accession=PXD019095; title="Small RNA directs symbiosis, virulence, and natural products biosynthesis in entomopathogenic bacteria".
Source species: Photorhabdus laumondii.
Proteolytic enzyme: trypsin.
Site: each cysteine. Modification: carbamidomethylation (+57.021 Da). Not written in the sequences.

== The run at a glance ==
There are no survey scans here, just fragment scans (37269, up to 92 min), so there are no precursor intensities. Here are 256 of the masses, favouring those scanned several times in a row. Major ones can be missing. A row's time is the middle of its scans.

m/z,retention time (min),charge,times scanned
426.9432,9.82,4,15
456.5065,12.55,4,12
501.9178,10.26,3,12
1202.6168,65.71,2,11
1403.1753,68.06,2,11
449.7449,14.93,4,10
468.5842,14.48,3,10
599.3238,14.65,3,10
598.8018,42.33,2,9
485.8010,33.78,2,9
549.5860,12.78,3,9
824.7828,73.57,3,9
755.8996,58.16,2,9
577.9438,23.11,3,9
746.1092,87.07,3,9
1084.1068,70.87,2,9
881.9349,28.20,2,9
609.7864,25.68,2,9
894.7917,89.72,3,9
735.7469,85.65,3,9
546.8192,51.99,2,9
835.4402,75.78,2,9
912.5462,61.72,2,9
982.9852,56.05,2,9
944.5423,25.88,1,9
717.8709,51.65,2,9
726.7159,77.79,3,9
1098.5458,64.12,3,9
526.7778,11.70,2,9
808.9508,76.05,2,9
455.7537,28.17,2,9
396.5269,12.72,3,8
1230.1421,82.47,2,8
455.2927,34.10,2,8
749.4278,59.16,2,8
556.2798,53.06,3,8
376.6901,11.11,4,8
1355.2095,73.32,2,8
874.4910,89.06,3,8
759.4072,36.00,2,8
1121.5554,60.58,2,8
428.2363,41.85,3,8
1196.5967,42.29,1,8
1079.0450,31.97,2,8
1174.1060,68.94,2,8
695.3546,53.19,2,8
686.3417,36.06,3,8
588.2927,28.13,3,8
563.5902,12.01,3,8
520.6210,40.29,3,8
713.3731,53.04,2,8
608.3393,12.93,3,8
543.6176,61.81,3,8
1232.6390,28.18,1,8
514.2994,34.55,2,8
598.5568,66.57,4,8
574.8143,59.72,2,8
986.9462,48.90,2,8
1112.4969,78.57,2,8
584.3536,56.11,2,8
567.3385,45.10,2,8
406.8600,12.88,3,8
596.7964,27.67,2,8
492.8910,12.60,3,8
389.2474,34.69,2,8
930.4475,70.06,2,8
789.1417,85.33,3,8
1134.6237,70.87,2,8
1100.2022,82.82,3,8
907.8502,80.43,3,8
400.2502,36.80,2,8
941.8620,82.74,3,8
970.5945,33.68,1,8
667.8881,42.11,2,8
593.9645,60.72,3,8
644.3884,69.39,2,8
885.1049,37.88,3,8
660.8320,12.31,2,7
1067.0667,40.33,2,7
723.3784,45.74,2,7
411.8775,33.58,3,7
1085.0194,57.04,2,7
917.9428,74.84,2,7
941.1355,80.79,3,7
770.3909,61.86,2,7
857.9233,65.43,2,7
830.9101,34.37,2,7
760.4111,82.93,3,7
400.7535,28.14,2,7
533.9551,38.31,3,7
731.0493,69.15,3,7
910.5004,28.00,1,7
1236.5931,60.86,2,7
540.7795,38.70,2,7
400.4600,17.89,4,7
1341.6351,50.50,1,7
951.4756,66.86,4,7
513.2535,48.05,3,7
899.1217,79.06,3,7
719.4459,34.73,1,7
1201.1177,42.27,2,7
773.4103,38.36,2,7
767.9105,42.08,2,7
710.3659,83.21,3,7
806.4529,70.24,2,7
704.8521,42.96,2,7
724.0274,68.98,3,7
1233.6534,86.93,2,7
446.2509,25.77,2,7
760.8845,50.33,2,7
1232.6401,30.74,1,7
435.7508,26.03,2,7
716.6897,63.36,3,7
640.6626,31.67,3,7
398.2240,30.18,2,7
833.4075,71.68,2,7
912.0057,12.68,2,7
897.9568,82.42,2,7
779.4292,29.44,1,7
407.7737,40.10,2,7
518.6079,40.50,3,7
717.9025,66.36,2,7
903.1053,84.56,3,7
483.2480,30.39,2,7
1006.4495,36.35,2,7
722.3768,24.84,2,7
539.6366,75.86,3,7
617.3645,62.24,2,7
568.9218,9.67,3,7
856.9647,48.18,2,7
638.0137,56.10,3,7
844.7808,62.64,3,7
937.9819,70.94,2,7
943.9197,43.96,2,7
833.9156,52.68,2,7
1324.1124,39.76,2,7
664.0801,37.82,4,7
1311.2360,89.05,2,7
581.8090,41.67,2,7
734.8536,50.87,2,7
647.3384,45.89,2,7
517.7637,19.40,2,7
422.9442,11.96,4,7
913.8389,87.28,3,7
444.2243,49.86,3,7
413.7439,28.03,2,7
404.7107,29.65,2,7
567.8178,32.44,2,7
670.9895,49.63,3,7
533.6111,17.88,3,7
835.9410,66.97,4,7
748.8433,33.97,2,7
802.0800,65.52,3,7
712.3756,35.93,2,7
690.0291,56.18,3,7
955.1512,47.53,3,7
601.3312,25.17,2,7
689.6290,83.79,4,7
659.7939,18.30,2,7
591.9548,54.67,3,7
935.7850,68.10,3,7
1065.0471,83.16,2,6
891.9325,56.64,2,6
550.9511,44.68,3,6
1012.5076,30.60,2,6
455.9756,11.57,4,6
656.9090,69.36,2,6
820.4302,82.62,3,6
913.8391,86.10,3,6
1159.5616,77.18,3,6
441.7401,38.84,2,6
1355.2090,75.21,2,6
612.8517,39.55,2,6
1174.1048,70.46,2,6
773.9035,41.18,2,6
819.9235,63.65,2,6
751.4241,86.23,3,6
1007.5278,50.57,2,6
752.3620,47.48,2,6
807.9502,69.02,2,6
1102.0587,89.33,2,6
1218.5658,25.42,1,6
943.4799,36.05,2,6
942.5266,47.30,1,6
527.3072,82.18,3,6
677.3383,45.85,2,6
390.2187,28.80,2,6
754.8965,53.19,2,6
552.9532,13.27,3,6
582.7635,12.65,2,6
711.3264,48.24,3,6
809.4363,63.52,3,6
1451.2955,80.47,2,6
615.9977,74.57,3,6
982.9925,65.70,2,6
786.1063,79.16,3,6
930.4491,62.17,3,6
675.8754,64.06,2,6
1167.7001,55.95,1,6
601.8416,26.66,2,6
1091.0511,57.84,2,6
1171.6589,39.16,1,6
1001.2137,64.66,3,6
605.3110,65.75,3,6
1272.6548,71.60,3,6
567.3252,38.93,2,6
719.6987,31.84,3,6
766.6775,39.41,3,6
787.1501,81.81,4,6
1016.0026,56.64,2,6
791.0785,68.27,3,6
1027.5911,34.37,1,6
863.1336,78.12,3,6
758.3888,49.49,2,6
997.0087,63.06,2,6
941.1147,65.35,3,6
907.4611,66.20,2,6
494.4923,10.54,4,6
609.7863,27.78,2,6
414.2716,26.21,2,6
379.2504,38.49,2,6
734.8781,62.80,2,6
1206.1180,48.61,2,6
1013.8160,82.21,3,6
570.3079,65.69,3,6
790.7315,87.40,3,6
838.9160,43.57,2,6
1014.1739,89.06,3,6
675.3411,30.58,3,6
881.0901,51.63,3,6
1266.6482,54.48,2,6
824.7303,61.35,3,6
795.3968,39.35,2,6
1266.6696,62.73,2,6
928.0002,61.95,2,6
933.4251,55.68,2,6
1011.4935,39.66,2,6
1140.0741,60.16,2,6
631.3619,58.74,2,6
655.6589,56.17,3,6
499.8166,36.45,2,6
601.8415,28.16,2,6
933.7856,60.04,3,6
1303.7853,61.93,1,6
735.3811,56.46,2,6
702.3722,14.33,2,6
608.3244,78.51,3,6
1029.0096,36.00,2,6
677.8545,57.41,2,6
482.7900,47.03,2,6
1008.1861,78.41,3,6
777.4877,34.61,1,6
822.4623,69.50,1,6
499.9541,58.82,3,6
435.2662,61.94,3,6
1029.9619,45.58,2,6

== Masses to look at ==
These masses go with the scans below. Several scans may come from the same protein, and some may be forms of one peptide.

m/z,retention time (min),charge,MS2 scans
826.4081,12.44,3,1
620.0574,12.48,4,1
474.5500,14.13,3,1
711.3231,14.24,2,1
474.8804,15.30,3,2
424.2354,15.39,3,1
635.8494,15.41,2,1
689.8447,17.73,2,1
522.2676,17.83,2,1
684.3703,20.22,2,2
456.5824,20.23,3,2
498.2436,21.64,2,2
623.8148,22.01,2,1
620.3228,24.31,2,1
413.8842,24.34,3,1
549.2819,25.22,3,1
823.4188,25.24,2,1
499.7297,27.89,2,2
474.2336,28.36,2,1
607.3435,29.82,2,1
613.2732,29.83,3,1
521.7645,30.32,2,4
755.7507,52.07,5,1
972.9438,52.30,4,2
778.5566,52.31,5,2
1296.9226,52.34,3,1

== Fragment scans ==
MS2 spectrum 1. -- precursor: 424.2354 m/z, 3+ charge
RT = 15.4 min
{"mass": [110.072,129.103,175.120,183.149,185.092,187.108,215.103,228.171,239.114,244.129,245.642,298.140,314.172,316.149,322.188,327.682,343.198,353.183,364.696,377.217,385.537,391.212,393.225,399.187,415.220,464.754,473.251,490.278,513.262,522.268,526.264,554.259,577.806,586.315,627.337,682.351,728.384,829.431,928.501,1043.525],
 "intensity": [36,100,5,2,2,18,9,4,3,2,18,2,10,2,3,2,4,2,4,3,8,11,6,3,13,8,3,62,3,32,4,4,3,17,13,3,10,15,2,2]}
What each peak is: y1 +R (175.120), y2 +F (322.188), y3 +A (393.225), y4 +P (490.278), y4++ (245.642), y5 +H (627.337), y5++ (314.172), y6 +T (728.384), y6++ (364.696), y7 +T (829.431), y7++ (415.220), y8 +V (928.501), y8++ (464.754), y9 +D (1043.525), y9++ (522.268), y10++ +K (586.315), b2 +VK (228.171), b3 +D (343.198), b7++ (391.212), y4-NH3 (473.251), y9-H2O++ (513.262), y10-NH3++ (577.806), internal DV-CO (187.108), internal DV (215.103), internal TH (239.114), internal KD (244.129), internal DVT-H2O (298.140), internal DVT (316.149), imm. H (110.072)
Best candidate: VKDVTTHPAFR [0.99]

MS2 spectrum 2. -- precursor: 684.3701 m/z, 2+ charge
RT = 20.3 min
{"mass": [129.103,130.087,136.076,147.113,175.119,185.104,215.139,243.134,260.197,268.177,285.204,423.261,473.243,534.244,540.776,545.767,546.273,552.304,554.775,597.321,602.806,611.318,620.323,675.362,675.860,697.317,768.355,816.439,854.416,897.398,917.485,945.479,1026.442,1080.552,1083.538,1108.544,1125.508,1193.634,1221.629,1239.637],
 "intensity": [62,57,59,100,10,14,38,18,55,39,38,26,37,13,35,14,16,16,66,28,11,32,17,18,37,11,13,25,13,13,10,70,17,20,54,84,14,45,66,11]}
What each peak is: y1 +K (147.113), y2 +L (260.197), y3 +Y (423.261), y4 +E (552.304), y9 (1083.538), y10 +R (1239.637), y10++ (620.323), b2 +KR (285.204), b7 (816.439), b8 +E (945.479), b8++ (473.243), b9 +Y (1108.544), b9++ (554.775), b10 +L (1221.629), b10++ (611.318), y1-H2O (129.103), y1-NH3 (130.087), b2-NH3 (268.177), b9-H2O++ (545.767), b10-NH3++ (602.806), a8 (917.485), a9 (1080.552), a10 (1193.634), p-H2O++ (675.362), p-NH3++ (675.860), imm. Y (136.076), b9-H2O++ iso1 (546.273)
Best candidate: KRPFTGEEYLK [0.99]

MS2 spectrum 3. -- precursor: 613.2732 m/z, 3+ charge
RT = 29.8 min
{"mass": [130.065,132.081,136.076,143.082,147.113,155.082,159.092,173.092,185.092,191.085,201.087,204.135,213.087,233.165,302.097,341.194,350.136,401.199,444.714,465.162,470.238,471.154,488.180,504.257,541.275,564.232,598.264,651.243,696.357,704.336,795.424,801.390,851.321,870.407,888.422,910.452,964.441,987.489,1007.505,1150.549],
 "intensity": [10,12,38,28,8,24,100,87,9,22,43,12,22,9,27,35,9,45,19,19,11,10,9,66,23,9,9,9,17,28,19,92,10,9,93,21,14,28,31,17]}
What each peak is: no ion series assigned
Best candidate: unidentified

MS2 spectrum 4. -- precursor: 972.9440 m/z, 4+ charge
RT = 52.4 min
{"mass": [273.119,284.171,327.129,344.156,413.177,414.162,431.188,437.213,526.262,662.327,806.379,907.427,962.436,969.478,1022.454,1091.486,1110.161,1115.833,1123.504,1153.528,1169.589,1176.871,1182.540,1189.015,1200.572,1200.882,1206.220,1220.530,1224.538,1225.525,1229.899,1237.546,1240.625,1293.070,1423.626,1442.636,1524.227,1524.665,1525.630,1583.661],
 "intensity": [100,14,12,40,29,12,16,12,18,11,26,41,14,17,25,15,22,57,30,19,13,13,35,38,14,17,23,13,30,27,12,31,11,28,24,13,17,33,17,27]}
What each peak is: y2 +HK (284.171), y6 (662.327), y8 +GS (806.379), y9 +T (907.427), y10 +D (1022.454), y11 +T (1123.504), y12 +N (1237.546), y13 +W (1423.626), y14 +C (1583.661), y21++ (1189.015), y22++ +A (1224.538), y23++ +H (1293.070), y26++ +DAL (1442.636), y30+++ (1115.833), y32+++ +SI (1182.540), y33+++ +A (1206.220), y34+++ +A (1229.899), b3 +NSA (273.119), b4 +A (344.156), b5 +S (431.188), y12-NH3 (1220.530), b4-NH3 (327.129), b5-NH3 (414.162), b6-H2O (526.262), internal DALH (437.213)
Best candidate: NSAASIGQLYDALHAPETHDTLCWNTDTGSGGYTHK [0.99]

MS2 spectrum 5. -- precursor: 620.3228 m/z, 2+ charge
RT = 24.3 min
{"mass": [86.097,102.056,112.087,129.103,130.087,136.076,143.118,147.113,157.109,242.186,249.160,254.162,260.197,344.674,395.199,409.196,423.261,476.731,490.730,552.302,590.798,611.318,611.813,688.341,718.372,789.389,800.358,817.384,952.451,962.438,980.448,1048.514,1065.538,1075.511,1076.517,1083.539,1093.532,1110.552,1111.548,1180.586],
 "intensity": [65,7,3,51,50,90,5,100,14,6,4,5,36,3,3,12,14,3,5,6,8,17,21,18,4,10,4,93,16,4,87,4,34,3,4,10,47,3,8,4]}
Compared with scan 2, the neutral mass is about 128.09 Da lighter. Shared peaks include that scan's y1, y2, y3, y4 and y9. Shifted by that mass, divided by the ion's charge: that scan's b7 to 688.341 (b6 here), b8 to 817.384 (b7 here), b8++ to 409.196 (b7++ here), b9 to 980.448 (b8 here), b9++ to 490.730 (b8++ here).
What each peak is: y1 +K (147.113), y2 +L (260.197), y3 +Y (423.261), y4 +E (552.302), y9 (1083.539), b2 +RP (254.162), b6 (688.341), b6++ (344.674), b7 +E (817.384), b7++ (409.196), b8 +Y (980.448), b8++ (490.730), b9 +L (1093.532), y1-H2O (129.103), y1-NH3 (130.087), y2-H2O (242.186), b7-NH3 (800.358), b8-H2O (962.438), a7 (789.389), a8 (952.451), a9 (1065.538), p-H2O++ (611.318), p-NH3++ (611.813), imm. L/I (86.097), imm. E (102.056), imm. R-NH3 (112.087), imm. Y (136.076)
Best candidate: RPFTGEEYLK [0.99]

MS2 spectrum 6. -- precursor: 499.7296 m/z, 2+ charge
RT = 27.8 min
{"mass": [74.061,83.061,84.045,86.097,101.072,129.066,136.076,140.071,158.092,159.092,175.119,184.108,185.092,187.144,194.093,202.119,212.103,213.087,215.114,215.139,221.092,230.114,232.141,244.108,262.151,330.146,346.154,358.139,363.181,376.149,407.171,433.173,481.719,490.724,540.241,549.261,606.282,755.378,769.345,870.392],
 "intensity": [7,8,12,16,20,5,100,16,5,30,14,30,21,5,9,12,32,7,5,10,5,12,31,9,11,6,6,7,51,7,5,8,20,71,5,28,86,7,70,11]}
What each peak is: y1 +R (175.119), y2 +G (232.141), y3 +M (363.181), y4 +W (549.261), y5 +G (606.282), y6 +Y (769.345), y7 +T (870.392), b2 +QT (230.114), y1-NH3 (158.092), y2-NH3 (215.114), y3-NH3 (346.154), b2-H2O (212.103), b2-NH3 (213.087), b3-NH3 (376.149), b4-NH3 (433.173), a1 (101.072), a2 (202.119), p-H2O++ (490.724), internal YG (221.092), internal GW (244.108), internal YGW (407.171), imm. T (74.061), imm. Q-NH3 (84.045), imm. Y (136.076), imm. W (159.092)
Best candidate: QTYGWMGR [0.99]

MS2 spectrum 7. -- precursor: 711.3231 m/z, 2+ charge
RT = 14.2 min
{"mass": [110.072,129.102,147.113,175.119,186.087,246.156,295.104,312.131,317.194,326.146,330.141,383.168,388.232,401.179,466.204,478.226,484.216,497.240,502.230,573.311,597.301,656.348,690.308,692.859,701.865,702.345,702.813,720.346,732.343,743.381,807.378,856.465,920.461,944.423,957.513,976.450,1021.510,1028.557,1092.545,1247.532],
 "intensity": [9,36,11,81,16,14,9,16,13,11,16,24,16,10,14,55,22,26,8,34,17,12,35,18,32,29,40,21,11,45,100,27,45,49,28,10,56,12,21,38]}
What each peak is: y1 +R (175.119), y4 +TSD (478.226), y6 +PD (690.308), y8++ +FR (497.240), b2 +AN (186.087), b6 (732.343), b8 +PD (944.423), b11 +TSD (1247.532), y8-NH3 (976.450), p-NH3++ (702.813)
Best candidate: ANNEFRPDTSDR [0.90]
Further peaks fit a co-eluting peptide: AGGGSATLSM(+15.99)GQAAAR, 2+, precursor 711.34. Ions: y2 (246.156), y3 (317.194), b5 (330.141), y4 (388.232), b6 (401.179), b7 (502.230), y6 (573.311), b9 (702.345), y7 (720.346), y8 (807.378), y9 (920.461), y10 (1021.510), y11 (1092.545)

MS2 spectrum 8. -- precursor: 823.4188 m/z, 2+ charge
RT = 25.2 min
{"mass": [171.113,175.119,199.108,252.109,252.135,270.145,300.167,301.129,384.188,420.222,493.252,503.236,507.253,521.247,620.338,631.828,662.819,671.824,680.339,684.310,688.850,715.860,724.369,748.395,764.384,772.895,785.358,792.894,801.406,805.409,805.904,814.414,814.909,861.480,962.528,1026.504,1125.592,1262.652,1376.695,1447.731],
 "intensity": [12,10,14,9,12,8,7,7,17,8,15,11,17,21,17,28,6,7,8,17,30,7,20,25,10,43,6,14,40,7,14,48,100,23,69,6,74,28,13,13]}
What each peak is: y1 +R (175.119), y4 +SAS (420.222), y5 +S (507.253), y6 +L (620.338), y7 +Q (748.395), y8 +L (861.480), y9 +T (962.528), y10 +Y (1125.592), y11 +H (1262.652), y11++ (631.828), y12 +N (1376.695), y12++ (688.850), y13 +A (1447.731), y13++ (724.369), y14++ +P (772.895), b2 +TP (199.108), b3 +A (270.145), b4 +N (384.188), b5 +H (521.247), b6 +Y (684.310), b7 +T (785.358), b9 +LQ (1026.504), y12-NH3++ (680.339), y13-NH3++ (715.860), y14-NH3++ (764.384), b3-H2O (252.135), b5-H2O (503.236), a2 (171.113), a5 (493.252), p-H2O++ (814.414), p-NH3++ (814.909), internal NH (252.109), internal HY (301.129)
Best candidate: TPANHYTLQLSSASR [0.99]

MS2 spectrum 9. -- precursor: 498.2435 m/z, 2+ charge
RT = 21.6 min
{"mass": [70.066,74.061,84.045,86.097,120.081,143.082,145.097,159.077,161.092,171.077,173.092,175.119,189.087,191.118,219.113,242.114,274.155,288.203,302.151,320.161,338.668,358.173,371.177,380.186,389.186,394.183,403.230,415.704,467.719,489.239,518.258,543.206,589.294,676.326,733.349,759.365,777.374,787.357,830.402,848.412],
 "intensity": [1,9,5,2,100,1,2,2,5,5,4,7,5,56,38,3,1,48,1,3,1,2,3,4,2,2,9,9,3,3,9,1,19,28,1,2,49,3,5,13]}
What each peak is: y1 +R (175.119), y2 +L (288.203), y3 +D (403.230), y4 +D (518.258), y5 +A (589.294), y6 +S (676.326), y6++ (338.668), y7 +T (777.374), y7++ (389.186), y8 +A (848.412), b2 +FA (219.113), b3 +T (320.161), y7-H2O (759.365), y7-H2O++ (380.186), y8-H2O (830.402), y8-H2O++ (415.704), b3-H2O (302.151), a2 (191.118), p-H2O++ (489.239), internal AT-CO (145.097), internal SA (159.077), internal TS-CO (161.092), internal TS-H2O (171.077), internal AT (173.092), internal TS (189.087), imm. T (74.061), imm. L/I (86.097), imm. F (120.081)
Best candidate: FATSADDLR [0.99]

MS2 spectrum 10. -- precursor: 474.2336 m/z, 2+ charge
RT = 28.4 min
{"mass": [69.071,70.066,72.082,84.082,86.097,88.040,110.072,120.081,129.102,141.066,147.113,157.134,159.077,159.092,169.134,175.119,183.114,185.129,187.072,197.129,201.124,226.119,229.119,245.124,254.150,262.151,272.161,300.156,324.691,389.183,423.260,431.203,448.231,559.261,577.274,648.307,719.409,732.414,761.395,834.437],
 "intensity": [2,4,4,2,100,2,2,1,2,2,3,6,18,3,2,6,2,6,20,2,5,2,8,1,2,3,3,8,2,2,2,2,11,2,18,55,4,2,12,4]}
What each peak is: y1 +R (175.119), y2 +S (262.151), y3 +W (448.231), y4 +E (577.274), y5 +A (648.307), y6 +I (761.395), b2 +DA (187.072), b3 +I (300.156), y2-NH3 (245.124), y3-NH3 (431.203), y4-H2O (559.261), a1 (88.040), a2 (159.077), a3 (272.161), internal AI-CO (157.134), internal AI (185.129), imm. L/I (86.097), imm. W (159.092)
Best candidate: DAIAEWSR [0.99]

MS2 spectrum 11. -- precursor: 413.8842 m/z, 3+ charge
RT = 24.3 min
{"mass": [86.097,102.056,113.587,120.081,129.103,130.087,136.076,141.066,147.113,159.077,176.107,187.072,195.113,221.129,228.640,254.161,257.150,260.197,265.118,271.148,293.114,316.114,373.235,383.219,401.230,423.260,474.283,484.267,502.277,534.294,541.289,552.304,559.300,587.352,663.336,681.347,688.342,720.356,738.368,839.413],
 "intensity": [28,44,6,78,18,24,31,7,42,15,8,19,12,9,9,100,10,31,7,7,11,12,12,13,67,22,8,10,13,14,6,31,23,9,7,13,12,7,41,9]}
The same neutral mass as scan 5, at another charge and at about the same time. Recurring here: scan 5's b2, b6, y1, y2, y3 and y4.
What each peak is: y1 +K (147.113), y2 +L (260.197), y3 +Y (423.260), y4 +E (552.304), y5 +E (681.347), y6 +G (738.368), y7 +T (839.413), b2 +RP (254.161), b3 +F (401.230), b4 +T (502.277), b5 +G (559.300), b6 +E (688.342), y1-H2O (129.103), y1-NH3 (130.087), y4-H2O (534.294), y5-H2O (663.336), y6-H2O (720.356), b3-H2O (383.219), b4-H2O (484.267), b5-H2O (541.289), b5-H2O++ (271.148), a3 (373.235), a4 (474.283), internal TG-H2O (141.066), internal TG (159.077), internal GE (187.072), internal EY-CO (265.118), internal EY (293.114), internal GEE (316.114), imm. L/I (86.097), imm. E (102.056), imm. F (120.081), imm. Y (136.076)
Best candidate: RPFTGEEYLK [0.99]

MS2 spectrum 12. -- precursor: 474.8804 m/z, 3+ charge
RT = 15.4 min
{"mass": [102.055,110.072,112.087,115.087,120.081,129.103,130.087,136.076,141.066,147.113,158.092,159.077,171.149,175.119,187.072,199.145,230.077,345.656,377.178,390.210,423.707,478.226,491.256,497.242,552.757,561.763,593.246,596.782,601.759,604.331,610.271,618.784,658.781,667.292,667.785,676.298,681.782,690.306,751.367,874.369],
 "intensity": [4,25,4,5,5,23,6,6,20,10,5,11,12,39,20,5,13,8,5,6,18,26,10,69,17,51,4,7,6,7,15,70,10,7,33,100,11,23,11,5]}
Compared with scan 7, this peptide measures about 0.99 Da heavier. Shared peaks include that scan's y1, y4, y6 and y8++. Moved by the same mass: scan 7's b2 to 187.072.
What each peak is: y1 +R (175.119), y3 +SD (377.178), y4 +T (478.226), y6 +PD (690.306), y6++ (345.656), y7++ +R (423.707), y8++ +F (497.242), y9++ +E (561.763), y10++ +N (618.784), y11++ +N(+0.98) (676.298), b2 +AN(+0.98) (187.072), y1-NH3 (158.092), y9-H2O++ (552.757), y10-NH3++ (610.271), y11-H2O++ (667.292), y11-NH3++ (667.785), a2 (159.077), internal N(+0.98)N (230.077), imm. E (102.055), imm. R-NH3 (112.087), imm. F (120.081)
Best candidate: AN(+0.98)NEFRPDTSDR [0.90]

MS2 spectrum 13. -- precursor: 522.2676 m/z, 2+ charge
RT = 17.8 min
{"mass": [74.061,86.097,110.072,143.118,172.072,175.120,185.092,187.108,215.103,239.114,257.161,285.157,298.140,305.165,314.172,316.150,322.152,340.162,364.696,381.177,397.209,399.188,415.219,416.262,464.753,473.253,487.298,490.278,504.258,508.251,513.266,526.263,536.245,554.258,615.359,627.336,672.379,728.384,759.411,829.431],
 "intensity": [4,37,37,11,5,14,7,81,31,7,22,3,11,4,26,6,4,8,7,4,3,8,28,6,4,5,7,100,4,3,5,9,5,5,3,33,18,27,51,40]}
Relative to scan 1, this peptide measures about 227.16 Da lighter. Shared peaks include that scan's y4, y5, y5++, y6, y6++, y7, y7++ and y8++.
What each peak is: y1 +R (175.120), y4 +PAF (490.278), y5 +H (627.336), y5++ (314.172), y6 +T (728.384), y6++ (364.696), y7 +T (829.431), y7++ (415.219), y8++ +V (464.753), b2 +DV (215.103), b3 +T (316.150), b5 +TH (554.258), y2-NH3 (305.165), y4-NH3 (473.253), b3-H2O (298.140), b4-H2O (399.188), b5-H2O (536.245), a2 (187.108), a5 (526.263), p-H2O++ (513.266), internal TH (239.114), internal TTH-H2O (322.152), internal TTH (340.162), imm. T (74.061), imm. H (110.072)
Best candidate: DVTTHPAFR [0.99]

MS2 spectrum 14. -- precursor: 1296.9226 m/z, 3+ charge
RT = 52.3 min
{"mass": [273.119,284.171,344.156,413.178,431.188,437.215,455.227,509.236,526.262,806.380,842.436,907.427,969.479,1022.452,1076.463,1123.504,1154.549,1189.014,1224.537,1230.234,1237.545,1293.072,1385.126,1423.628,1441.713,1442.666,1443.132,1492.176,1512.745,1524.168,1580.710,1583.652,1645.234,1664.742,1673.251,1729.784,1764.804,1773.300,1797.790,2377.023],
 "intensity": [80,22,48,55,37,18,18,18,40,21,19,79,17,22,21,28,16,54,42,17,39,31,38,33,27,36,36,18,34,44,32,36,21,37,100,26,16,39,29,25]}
Same neutral mass as scan 4, at another charge and at about the same time. Shared peaks include that scan's y10, y11, y12, y13, y14, y21++, y22++ and y23++.
What each peak is: y2 +HK (284.171), y8 (806.380), y9 +T (907.427), y10 +D (1022.452), y11 +T (1123.504), y12 +N (1237.545), y13 +W (1423.628), y14 +C (1583.652), y16 +TL (1797.790), y21 (2377.023), y21++ (1189.014), y22++ +A (1224.537), y23++ +H (1293.072), y25++ +AL (1385.126), y27++ +YD (1524.168), y28++ +L (1580.710), y30++ +GQ (1673.251), y31++ +I (1729.784), y32++ +S (1773.300), b3 +NSA (273.119), b4 +A (344.156), b5 +S (431.188), b9 (842.436), b14 (1441.713), b15 +A (1512.745), y30-NH3++ (1664.742), y32-NH3++ (1764.804), b5-H2O (413.178), b6-H2O (526.262), internal DALH (437.215)
Best candidate: NSAASIGQLYDALHAPETHDTLCWNTDTGSGGYTHK [0.99]

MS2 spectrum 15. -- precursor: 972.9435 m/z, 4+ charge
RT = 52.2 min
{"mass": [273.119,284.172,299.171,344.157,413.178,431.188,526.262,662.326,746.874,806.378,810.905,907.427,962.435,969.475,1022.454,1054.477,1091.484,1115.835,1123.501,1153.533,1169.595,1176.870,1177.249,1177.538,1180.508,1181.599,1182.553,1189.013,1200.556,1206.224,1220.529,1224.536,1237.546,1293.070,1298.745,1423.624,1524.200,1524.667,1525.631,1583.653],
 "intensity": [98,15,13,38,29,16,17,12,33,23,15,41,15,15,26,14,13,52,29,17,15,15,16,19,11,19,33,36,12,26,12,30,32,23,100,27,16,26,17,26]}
Same neutral mass as scan 14, at another charge and at about the same time. Recurring here: scan 14's y10, y11, y12, y13, y14, y21++, y22++ and y23++.
What each peak is: y2 +HK (284.172), y6 (662.326), y8 +GS (806.378), y9 +T (907.427), y10 +D (1022.454), y11 +T (1123.501), y12 +N (1237.546), y13 +W (1423.624), y14 +C (1583.653), y21++ (1189.013), y22++ +A (1224.536), y23++ +H (1293.070), y30+++ (1115.835), y33+++ +ASI (1206.224), b3 +NSA (273.119), b4 +A (344.157), b5 +S (431.188), y12-NH3 (1220.529), y21-NH3++ (1180.508), b6-H2O (526.262), internal IGQ (299.171)
Best candidate: NSAASIGQLYDALHAPETHDTLCWNTDTGSGGYTHK [0.90]

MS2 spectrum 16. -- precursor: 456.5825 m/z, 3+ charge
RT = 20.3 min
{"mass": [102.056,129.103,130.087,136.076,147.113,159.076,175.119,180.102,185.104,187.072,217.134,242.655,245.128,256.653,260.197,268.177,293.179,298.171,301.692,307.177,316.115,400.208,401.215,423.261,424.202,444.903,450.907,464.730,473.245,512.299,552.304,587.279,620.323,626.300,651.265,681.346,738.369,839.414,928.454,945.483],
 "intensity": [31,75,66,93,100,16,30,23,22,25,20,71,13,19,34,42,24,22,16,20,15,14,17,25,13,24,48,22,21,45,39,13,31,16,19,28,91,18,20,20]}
The same neutral mass as scan 2, in a different charge state and at about the same time. Shared peaks include that scan's b8, b8++, y1, y2, y3, y4 and y10++.
What each peak is: y1 +K (147.113), y2 +L (260.197), y3 +Y (423.261), y4 +E (552.304), y5 +E (681.346), y6 +G (738.369), y7 +T (839.414), y10++ +RPF (620.323), b8 (945.483), b8++ (473.245), y1-H2O (129.103), y1-NH3 (130.087), b2-NH3 (268.177), b4-NH3 (512.299), b4-NH3++ (256.653), b5-NH3++ (307.177), b7-NH3++ (400.208), b8-NH3 (928.454), b8-NH3++ (464.730), p-NH3+++ (450.907), internal TG (159.076), internal GE (187.072), internal PF-CO (217.134), internal PF (245.128), internal GEE (316.115), imm. E (102.056), imm. Y (136.076)
Best candidate: KRPFTGEEYLK [0.99]

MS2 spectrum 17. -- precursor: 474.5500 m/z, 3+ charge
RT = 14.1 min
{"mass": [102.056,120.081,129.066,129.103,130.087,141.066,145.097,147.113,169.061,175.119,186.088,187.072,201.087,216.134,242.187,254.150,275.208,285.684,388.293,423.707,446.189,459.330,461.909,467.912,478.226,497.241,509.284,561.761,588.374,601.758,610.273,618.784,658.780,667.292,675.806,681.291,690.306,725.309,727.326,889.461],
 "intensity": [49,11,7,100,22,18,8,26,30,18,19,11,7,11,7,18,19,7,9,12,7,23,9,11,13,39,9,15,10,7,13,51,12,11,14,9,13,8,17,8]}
The same neutral mass as scan 7, at another charge and at about the same time. Shared peaks include scan 7's b2, y1, y4, y6 and y8++.
What each peak is: y1 +R (175.119), y4 +TSD (478.226), y6 +PD (690.306), y7++ +R (423.707), y8++ +F (497.241), y9++ +E (561.761), y10++ +N (618.784), y11++ +N (675.806), b2 +AN (186.088), y10-NH3++ (610.273), y11-NH3++ (667.292), b2-NH3 (169.061), imm. E (102.056), imm. F (120.081)
Best candidate: ANNEFRPDTSDR [0.99]

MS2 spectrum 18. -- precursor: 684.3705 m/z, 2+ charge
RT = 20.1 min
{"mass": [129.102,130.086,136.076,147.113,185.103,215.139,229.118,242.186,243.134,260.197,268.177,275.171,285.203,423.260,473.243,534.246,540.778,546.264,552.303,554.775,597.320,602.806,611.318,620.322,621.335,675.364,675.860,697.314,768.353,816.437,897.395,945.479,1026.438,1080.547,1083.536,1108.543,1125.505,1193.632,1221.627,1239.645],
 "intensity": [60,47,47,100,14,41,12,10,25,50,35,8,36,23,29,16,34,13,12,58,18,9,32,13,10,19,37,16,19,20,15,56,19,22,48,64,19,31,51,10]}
The same neutral mass as scan 16, in a different charge state and at about the same time. The peaks in common include that scan's b8, b8++, y1, y2, y3, y4 and y10++.
What each peak is: y1 +K (147.113), y2 +L (260.197), y3 +Y (423.260), y4 +E (552.303), y9 (1083.536), y10 +R (1239.645), y10++ (620.322), b2 +KR (285.203), b7 (816.437), b8 +E (945.479), b8++ (473.243), b9 +Y (1108.543), b9++ (554.775), b10 +L (1221.627), b10++ (611.318), y1-H2O (129.102), y1-NH3 (130.086), y2-H2O (242.186), b2-NH3 (268.177), b9-NH3++ (546.264), b10-NH3++ (602.806), a9 (1080.547), a10 (1193.632), p-H2O++ (675.364), p-NH3++ (675.860), imm. Y (136.076)
Best candidate: KRPFTGEEYLK [0.99]

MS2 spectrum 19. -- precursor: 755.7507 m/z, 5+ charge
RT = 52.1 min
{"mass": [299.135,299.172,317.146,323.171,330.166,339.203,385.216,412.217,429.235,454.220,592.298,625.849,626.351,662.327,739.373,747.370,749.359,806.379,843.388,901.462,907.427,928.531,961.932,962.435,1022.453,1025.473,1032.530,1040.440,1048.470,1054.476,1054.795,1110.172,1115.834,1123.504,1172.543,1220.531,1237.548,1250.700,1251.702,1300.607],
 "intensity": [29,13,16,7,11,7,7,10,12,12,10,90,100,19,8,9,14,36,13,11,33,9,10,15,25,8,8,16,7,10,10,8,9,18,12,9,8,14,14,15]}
Compared with scan 15, this peptide measures about 114.03 Da lighter. Shared peaks include scan 15's y6, y8, y9, y10, y11, y12 and y30+++.
What each peak is: y3 +THK (385.216), y6 +GGY (662.327), y7 +S (749.359), y8 +G (806.379), y9 +T (907.427), y9++ (454.220), y10 +D (1022.453), y11 +T (1123.504), y12 +N (1237.548), y30+++ (1115.834), b4 (317.146), b4-H2O (299.135), b5-H2O (412.217), b15-H2O++ (739.373), internal IGQ (299.172), internal DTL (330.166)
Best candidate: SAASIGQLYDALHAPETHDTLCWNTDTGSGGYTHK [0.90]

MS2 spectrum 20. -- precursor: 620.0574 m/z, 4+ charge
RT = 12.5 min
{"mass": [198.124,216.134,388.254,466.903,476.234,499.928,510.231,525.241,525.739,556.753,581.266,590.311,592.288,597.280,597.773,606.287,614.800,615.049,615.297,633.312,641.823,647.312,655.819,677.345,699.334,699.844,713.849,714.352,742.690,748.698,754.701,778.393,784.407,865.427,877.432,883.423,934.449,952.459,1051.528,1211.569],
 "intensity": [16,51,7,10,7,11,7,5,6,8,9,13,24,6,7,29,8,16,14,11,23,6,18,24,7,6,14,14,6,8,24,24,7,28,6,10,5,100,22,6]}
What each peak is: y3 +QLK (388.254), y5 +SD (590.311), y6 +S (677.345), y7 +T (778.393), y8 +S (865.427), y9 +S (952.459), y10 +V (1051.528), y12++ +N(+0.98)V (633.312), y22+++ (754.701), b2 +SK (216.134), b9 (883.423), b14++ (713.849), b14+++ (476.234), y9-H2O (934.449), b2-H2O (198.124), internal PSTSH (510.231), internal PSTSHA (581.266), b14++ iso1 (714.352)
Best candidate: SKPSTSHASSKNN(+0.98)VVSSTSSDQLK [0.45]; or SKPSTSHASSKN(+0.98)NVVSSTSSDQLK [0.40]

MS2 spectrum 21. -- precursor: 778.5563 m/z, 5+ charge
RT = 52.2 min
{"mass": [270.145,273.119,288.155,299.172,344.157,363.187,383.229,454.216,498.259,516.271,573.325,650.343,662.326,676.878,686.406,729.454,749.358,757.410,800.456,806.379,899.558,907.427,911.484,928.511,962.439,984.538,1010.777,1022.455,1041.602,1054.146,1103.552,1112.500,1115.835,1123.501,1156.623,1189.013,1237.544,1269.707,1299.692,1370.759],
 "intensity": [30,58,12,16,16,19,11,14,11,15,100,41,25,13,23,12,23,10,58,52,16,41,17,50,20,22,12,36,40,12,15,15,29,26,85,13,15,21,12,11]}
The same neutral mass as scan 15, in a different charge state and at about the same time. The peaks in common include scan 15's y6, y8, y9, y10, y11, y12, y21++ and y30+++.
What each peak is: y6 (662.326), y7 +S (749.358), y8 +G (806.379), y9 +T (907.427), y9++ (454.216), y10 +D (1022.455), y11 +T (1123.501), y12 +N (1237.544), y21++ (1189.013), y28+++ (1054.146), y30+++ +GQ (1115.835), b3 +NSA (273.119), b4 +A (344.157), internal IGQ (299.172)
Best candidate: NSAASIGQLYDALHAPETHDTLCWNTDTGSGGYTHK [0.90]
Further peaks fit a co-eluting peptide: VSTLDLQNLPLTDK, 2+, precursor 778.93. Ions: b3 (288.155), y3 (363.187), b5 (516.271), y5 (573.325), y6 (686.406), b7 (757.410), y7 (800.456), y8 (928.511), b9 (984.538), y9 (1041.602), y10 (1156.623), y11 (1269.707), y12 (1370.759)

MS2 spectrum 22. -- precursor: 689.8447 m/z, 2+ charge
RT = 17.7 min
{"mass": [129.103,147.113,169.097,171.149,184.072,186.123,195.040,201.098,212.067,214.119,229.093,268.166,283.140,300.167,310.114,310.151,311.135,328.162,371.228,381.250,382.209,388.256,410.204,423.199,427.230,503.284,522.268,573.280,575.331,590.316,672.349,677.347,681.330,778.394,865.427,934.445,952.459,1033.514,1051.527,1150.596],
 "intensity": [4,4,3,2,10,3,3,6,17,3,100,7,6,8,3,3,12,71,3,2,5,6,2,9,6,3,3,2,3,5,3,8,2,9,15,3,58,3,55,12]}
What each peak is: y1 +K (147.113), y3 +QL (388.256), y4 +D (503.284), y5 +S (590.316), y6 +S (677.347), y7 +T (778.394), y8 +S (865.427), y9 +S (952.459), y10 +V (1051.527), y11 +V (1150.596), b2 +NN (229.093), b3 +V (328.162), b4 +V (427.230), y1-H2O (129.103), y3-NH3 (371.228), y9-H2O (934.445), y10-H2O (1033.514), b2-NH3 (212.067), b3-H2O (310.151), b3-NH3 (311.135), b4-NH3 (410.204), a2 (201.098), a3 (300.167), p-NH3++ (681.330), internal NV-CO (186.123), internal NV (214.119)
Best candidate: NNVVSSTSSDQLK [0.99]

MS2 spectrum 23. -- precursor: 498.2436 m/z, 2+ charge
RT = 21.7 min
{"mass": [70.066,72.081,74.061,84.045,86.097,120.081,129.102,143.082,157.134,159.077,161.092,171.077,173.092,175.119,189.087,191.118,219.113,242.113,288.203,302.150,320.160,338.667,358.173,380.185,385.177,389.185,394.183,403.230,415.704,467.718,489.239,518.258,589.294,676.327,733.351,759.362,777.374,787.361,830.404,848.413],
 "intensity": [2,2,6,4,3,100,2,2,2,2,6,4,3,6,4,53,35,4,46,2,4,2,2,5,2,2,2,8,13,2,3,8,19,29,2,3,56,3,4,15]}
Same precursor as scan 9 and at about the same time. The peaks in common include that scan's y2, y3, y4, y5, y6, y6++, y7 and y8.
What each peak is: y1 +R (175.119), y2 +L (288.203), y3 +D (403.230), y4 +D (518.258), y5 +A (589.294), y6 +S (676.327), y6++ (338.667), y7 +T (777.374), y8 +A (848.413), b2 +FA (219.113), b3 +T (320.160), y7-H2O (759.362), y7-H2O++ (380.185), y8-H2O (830.404), y8-H2O++ (415.704), b3-H2O (302.150), a2 (191.118), p-H2O++ (489.239), internal SA (159.077), internal TS-CO (161.092), internal TS-H2O (171.077), internal AT (173.092), internal TS (189.087), imm. T (74.061), imm. L/I (86.097), imm. F (120.081)
Best candidate: FATSADDLR [0.99]

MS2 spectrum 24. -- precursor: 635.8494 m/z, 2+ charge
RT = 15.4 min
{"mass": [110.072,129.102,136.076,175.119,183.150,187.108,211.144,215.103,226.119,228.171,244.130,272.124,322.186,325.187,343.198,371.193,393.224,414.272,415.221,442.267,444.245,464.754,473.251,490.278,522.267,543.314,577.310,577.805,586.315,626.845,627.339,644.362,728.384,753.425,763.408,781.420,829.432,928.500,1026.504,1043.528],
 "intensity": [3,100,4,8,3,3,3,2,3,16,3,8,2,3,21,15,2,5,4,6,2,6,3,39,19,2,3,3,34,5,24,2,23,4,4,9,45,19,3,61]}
The same neutral mass as scan 1, in a different charge state and at about the same time. Shared peaks include that scan's y6, y7, y7++, y8, y8++, y9, y9++ and y10++.
What each peak is: y1 +R (175.119), y2 +F (322.186), y3 +A (393.224), y4 +P (490.278), y5 +H (627.339), y6 +T (728.384), y7 +T (829.432), y7++ (415.221), y8 +V (928.500), y8++ (464.754), y9 +D (1043.528), y9++ (522.267), y10++ +K (586.315), b2 +VK (228.171), b3 +D (343.198), b4 +V (442.267), b5 +T (543.314), b6 +T (644.362), b7 +H (781.420), y4-NH3 (473.251), y9-NH3 (1026.504), y10-H2O++ (577.310), y10-NH3++ (577.805), b2-NH3 (211.144), b3-H2O (325.187), b7-H2O (763.408), a4 (414.272), a7 (753.425), p-H2O++ (626.845), internal DV-CO (187.108), internal DV (215.103), internal KD (244.130), internal KDVT (444.245), imm. H (110.072)
Best candidate: VKDVTTHPAFR [0.99]

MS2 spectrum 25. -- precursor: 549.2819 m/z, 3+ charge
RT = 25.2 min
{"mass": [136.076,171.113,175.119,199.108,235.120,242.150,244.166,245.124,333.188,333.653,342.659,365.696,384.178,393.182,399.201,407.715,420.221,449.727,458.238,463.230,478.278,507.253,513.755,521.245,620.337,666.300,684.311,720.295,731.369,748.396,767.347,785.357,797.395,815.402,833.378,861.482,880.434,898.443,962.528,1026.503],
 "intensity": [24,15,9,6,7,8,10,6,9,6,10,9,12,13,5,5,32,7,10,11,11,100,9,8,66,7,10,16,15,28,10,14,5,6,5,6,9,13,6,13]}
The same neutral mass as scan 8, at another charge and at about the same time. Shared peaks include scan 8's b9, y1, y4, y5, y6, y7, y8 and y9.
What each peak is: y1 +R (175.119), y3 +AS (333.188), y4 +S (420.221), y5 +S (507.253), y6 +L (620.337), y7 +Q (748.396), y8 +L (861.482), y9 +T (962.528), b2 +TP (199.108), b5 +ANH (521.245), b6 +Y (684.311), b6++ (342.659), b7 +T (785.357), b7++ (393.182), b8 +L (898.443), b8++ (449.727), b9 +Q (1026.503), b9++ (513.755), y2-NH3 (245.124), y7-NH3 (731.369), y7-H2O++ (365.696), b6-H2O (666.300), b6-H2O++ (333.653), b7-H2O (767.347), b8-H2O (880.434), a2 (171.113), a3 (242.150), imm. Y (136.076)
Best candidate: TPANHYTLQLSSASR [0.99]

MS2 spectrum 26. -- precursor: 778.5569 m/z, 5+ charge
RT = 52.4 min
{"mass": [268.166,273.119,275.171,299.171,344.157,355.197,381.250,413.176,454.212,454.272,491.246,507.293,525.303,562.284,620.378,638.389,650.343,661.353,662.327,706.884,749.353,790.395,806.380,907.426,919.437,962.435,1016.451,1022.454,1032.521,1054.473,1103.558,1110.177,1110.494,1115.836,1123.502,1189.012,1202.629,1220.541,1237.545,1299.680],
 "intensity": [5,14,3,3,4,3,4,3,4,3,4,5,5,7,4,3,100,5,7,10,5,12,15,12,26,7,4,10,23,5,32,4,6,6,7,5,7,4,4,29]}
Same neutral mass as scan 4, at another charge and at about the same time. Shared peaks include scan 4's y6, y8, y9, y10, y11, y12, y21++ and y30+++.
What each peak is: y6 (662.327), y7 +S (749.353), y8 +G (806.380), y9 +T (907.426), y9++ (454.212), y10 +D (1022.454), y11 +T (1123.502), y12 +N (1237.545), y21++ (1189.012), y27+++ (1016.451), y30+++ +GQL (1115.836), b3 +NSA (273.119), b4 +A (344.157), internal IGQ (299.171)
Best candidate: NSAASIGQLYDALHAPETHDTLCWNTDTGSGGYTHK [0.90]
Further peaks fit a co-eluting peptide: GSLPVALEEVATDGAK, 2+, precursor 778.91. Ions: y3 (275.171), b4 (355.197), b5 (454.272), y5 (491.246), b6 (525.303), y6 (562.284), b7 (638.389), y7 (661.353), y8 (790.395), y9 (919.437), y10 (1032.521), y11 (1103.558), y12 (1202.629), y13 (1299.680)

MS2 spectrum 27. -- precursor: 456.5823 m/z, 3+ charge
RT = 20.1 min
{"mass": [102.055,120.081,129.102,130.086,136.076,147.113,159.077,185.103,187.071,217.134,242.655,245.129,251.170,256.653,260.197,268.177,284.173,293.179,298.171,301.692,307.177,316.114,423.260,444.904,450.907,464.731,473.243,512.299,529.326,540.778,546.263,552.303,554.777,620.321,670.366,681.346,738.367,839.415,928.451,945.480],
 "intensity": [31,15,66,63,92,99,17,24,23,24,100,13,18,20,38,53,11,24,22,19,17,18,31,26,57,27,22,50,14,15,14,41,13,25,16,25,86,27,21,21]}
The same neutral mass as scan 2, in a different charge state and at about the same time. Recurring here: that scan's b8, b8++, b9++, y1, y2, y3, y4 and y10++.
What each peak is: y1 +K (147.113), y2 +L (260.197), y3 +Y (423.260), y4 +E (552.303), y5 +E (681.346), y6 +G (738.367), y7 +T (839.415), y10++ +RPF (620.321), b4 (529.326), b8 (945.480), b8++ (473.243), b9++ +Y (554.777), y1-H2O (129.102), y1-NH3 (130.086), b2-NH3 (268.177), b4-NH3 (512.299), b4-NH3++ (256.653), b5-NH3++ (307.177), b6-NH3 (670.366), b8-NH3 (928.451), b8-NH3++ (464.731), b9-NH3++ (546.263), p-NH3+++ (450.907), internal TG (159.077), internal GE (187.071), internal PF-CO (217.134), internal PF (245.129), internal GEE (316.114), imm. E (102.055), imm. F (120.081), imm. Y (136.076)
Best candidate: KRPFTGEEYLK [0.99]

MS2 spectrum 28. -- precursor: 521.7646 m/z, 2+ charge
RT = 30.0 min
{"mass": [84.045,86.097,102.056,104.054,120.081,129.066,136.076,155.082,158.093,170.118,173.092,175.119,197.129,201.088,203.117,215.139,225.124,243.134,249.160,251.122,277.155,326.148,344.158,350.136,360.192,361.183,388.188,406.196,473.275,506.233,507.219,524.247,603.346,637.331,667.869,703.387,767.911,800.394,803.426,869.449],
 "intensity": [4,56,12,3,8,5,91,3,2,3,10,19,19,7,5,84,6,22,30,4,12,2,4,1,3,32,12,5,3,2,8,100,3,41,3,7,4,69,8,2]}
What each peak is: y1 +R (175.119), y3 +GE (361.183), y4 +Y (524.247), y5 +I (637.331), y6 +Y (800.394), b2 +EI (243.134), b3 +Y (406.196), y1-NH3 (158.093), y3-NH3 (344.158), y4-H2O (506.233), y4-NH3 (507.219), b2-H2O (225.124), b3-H2O (388.188), a1 (102.056), a2 (215.139), internal IY-CO (249.160), internal IY (277.155), internal YGE (350.136), imm. E-H2O (84.045), imm. L/I (86.097), imm. Y (136.076)
Best candidate: EIYIYGER [0.99]

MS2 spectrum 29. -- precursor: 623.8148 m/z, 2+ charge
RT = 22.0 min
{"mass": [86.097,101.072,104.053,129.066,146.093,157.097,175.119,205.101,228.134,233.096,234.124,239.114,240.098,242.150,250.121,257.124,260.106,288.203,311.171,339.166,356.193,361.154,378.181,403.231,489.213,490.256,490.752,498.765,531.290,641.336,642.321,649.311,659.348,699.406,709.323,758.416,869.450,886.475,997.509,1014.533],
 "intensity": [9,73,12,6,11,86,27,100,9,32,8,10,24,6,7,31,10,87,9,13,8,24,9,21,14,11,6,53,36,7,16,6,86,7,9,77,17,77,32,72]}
What each peak is: y1 +R (175.119), y2 +L (288.203), y3 +D (403.231), y4 +Q (531.290), y5 +Q (659.348), y6 +V (758.416), y7 +Q (886.475), y8 +Q (1014.533), b2 +TM (233.096), b3 +Q (361.154), b4 +Q (489.213), y5-H2O (641.336), y5-NH3 (642.321), y7-NH3 (869.450), y8-NH3 (997.509), y8-H2O++ (498.765), a2 (205.101), internal QV (228.134), internal QQ (257.124), internal MQ (260.106), internal QQV (356.193), imm. L/I (86.097), imm. Q (101.072), imm. M (104.053)
Best candidate: TMQQVQQDLR [0.99]

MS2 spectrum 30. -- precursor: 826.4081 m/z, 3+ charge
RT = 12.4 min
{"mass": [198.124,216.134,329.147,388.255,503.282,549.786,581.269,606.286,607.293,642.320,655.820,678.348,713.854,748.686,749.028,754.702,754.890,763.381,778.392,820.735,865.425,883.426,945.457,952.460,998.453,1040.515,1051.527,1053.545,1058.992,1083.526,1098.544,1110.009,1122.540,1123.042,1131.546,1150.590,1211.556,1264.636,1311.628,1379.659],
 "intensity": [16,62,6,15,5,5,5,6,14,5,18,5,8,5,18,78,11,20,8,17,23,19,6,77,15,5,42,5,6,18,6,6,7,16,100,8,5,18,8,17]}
Compared with scan 22, the neutral mass is about 1098.53 Da heavier. The peaks in common include scan 22's y3, y4, y7, y8, y9, y10 and y11.
What each peak is: y3 +QLK (388.255), y4 +D (503.282), y7 +TSS (778.392), y8 +S (865.425), y9 +S (952.460), y10 +V (1051.527), y11 +V (1150.590), y12 +N (1264.636), y13 +N(+0.98) (1379.659), y18++ (945.457), y22++ (1131.546), y22+++ (754.702), b2 +SK (216.134), b9 (883.426), b11 +SK (1098.544), b11++ (549.786), b12++ +N(+0.98) (607.293), b14++ +NV (713.854), b15++ +V (763.381), y22-H2O++ (1122.540), y22-NH3++ (1123.042), b2-H2O (198.124), p-NH3+++ (820.735), internal N(+0.98)NV (329.147), internal PSTSHA (581.269)
Best candidate: SKPSTSHASSKN(+0.98)NVVSSTSSDQLK [0.95]

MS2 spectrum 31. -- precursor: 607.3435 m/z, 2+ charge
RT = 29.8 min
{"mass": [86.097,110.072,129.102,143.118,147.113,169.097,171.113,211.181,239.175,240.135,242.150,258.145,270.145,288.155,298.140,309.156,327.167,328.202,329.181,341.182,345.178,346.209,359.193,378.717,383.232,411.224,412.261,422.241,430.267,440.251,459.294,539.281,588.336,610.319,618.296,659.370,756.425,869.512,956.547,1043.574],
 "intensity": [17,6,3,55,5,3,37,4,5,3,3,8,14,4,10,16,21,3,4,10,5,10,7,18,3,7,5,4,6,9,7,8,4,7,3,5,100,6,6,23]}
What each peak is: y1 +K (147.113), y3 +QA (346.209), y4 +I (459.294), y5 +E (588.336), y6 +A (659.370), y7 +P (756.425), y7++ (378.717), y8 +L (869.512), y9 +S (956.547), y10 +S (1043.574), b2 +AV (171.113), b3 +S (258.145), b4 +S (345.178), y1-H2O (129.102), y3-H2O (328.202), y3-NH3 (329.181), b3-H2O (240.135), b4-H2O (327.167), b5-H2O (440.251), a2 (143.118), internal PA (169.097), internal IQ (242.150), internal SSL-H2O (270.145), internal SSL (288.155), internal PAE (298.140), internal LPAE (411.224), internal PAEIQ (539.281), internal PAEIQA (610.319), imm. L/I (86.097)
Best candidate: AVSSLPAEIQAK [0.99]

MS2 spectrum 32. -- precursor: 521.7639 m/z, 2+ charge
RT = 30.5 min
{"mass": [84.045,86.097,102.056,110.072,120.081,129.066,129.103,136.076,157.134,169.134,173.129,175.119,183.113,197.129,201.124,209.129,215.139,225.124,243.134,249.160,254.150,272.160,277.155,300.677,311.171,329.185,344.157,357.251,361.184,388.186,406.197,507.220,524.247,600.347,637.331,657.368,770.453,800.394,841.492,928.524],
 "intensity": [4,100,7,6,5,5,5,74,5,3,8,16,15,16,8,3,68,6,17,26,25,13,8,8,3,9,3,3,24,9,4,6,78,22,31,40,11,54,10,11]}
The same precursor as scan 28. Recurring here: that scan's b2, b3, y1, y3, y4, y5 and y6.
What each peak is: y1 +R (175.119), y3 +GE (361.184), y4 +Y (524.247), y5 +I (637.331), y6 +Y (800.394), b2 +EI (243.134), b3 +Y (406.197), y3-NH3 (344.157), y4-NH3 (507.220), b2-H2O (225.124), b3-H2O (388.186), a1 (102.056), a2 (215.139), internal IY-CO (249.160), internal IY (277.155), imm. E-H2O (84.045), imm. L/I (86.097), imm. Y (136.076)
Best candidate: EIYIYGER [0.99]
Further peaks fit a co-eluting peptide: ISALGPGGLTR, 2+, precursor 521.31. Ions: b2 (201.124), b3 (272.160), y6 (600.347), y7 (657.368), y8 (770.453), y9 (841.492), y10 (928.524)

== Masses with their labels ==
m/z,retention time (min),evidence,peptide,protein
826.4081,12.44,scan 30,SKPSTSHASSKN(+0.98)NVVSSTSSDQLK,damX
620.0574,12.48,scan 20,SKPSTSHASSKNN(+0.98)VVSSTSSDQLK (site uncertain),damX
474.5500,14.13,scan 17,ANNEFRPDTSDR,damX
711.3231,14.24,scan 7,ANNEFRPDTSDR,damX
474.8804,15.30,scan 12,AN(+0.98)NEFRPDTSDR,damX
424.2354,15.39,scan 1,VKDVTTHPAFR,hpaB
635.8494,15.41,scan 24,VKDVTTHPAFR,hpaB
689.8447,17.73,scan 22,NNVVSSTSSDQLK,damX
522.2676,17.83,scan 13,DVTTHPAFR,hpaB
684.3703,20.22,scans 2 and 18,KRPFTGEEYLK,hpaB
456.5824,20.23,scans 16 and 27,KRPFTGEEYLK,hpaB
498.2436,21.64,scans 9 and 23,FATSADDLR,hpaB
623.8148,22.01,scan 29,TMQQVQQDLR,damX
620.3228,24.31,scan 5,RPFTGEEYLK,hpaB
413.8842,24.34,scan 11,RPFTGEEYLK,hpaB
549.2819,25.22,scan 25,TPANHYTLQLSSASR,damX
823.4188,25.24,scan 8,TPANHYTLQLSSASR,damX
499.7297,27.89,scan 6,QTYGWMGR,hpaB
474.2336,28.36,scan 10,DAIAEWSR,hpaB
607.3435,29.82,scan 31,AVSSLPAEIQAK,damX
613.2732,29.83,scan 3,no label,-
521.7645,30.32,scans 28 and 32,EIYIYGER,hpaB
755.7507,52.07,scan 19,SAASIGQLYDALHAPETHDTLCWNTDTGSGGYTHK,hpaB
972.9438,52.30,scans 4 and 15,NSAASIGQLYDALHAPETHDTLCWNTDTGSGGYTHK,hpaB
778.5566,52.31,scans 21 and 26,NSAASIGQLYDALHAPETHDTLCWNTDTGSGGYTHK,hpaB
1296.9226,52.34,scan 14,NSAASIGQLYDALHAPETHDTLCWNTDTGSGGYTHK,hpaB

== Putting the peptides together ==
- Scans 1, 2, 4, 5, 6, 9, 10, 11, 13, 14, 15, 16, 18, 19, 21, 23, 24, 26, 27, 28 and 32: 10 peptides of 4-hydroxyphenylacetate 3-monooxygenase, oxygenase component (hpaB, A0A6L9JNE8). These scans cover residues 11-21, 28-82, 86-94 and 98-113 of its 520 residues.
- Scans 7, 8, 12, 17, 20, 22, 25, 29, 30 and 31: 6 peptides of Cell division protein DamX (damX, A0A6L9JPD2). These scans cover residues 12-23, 198-236, 281-292 and 298-307 of its 308 residues.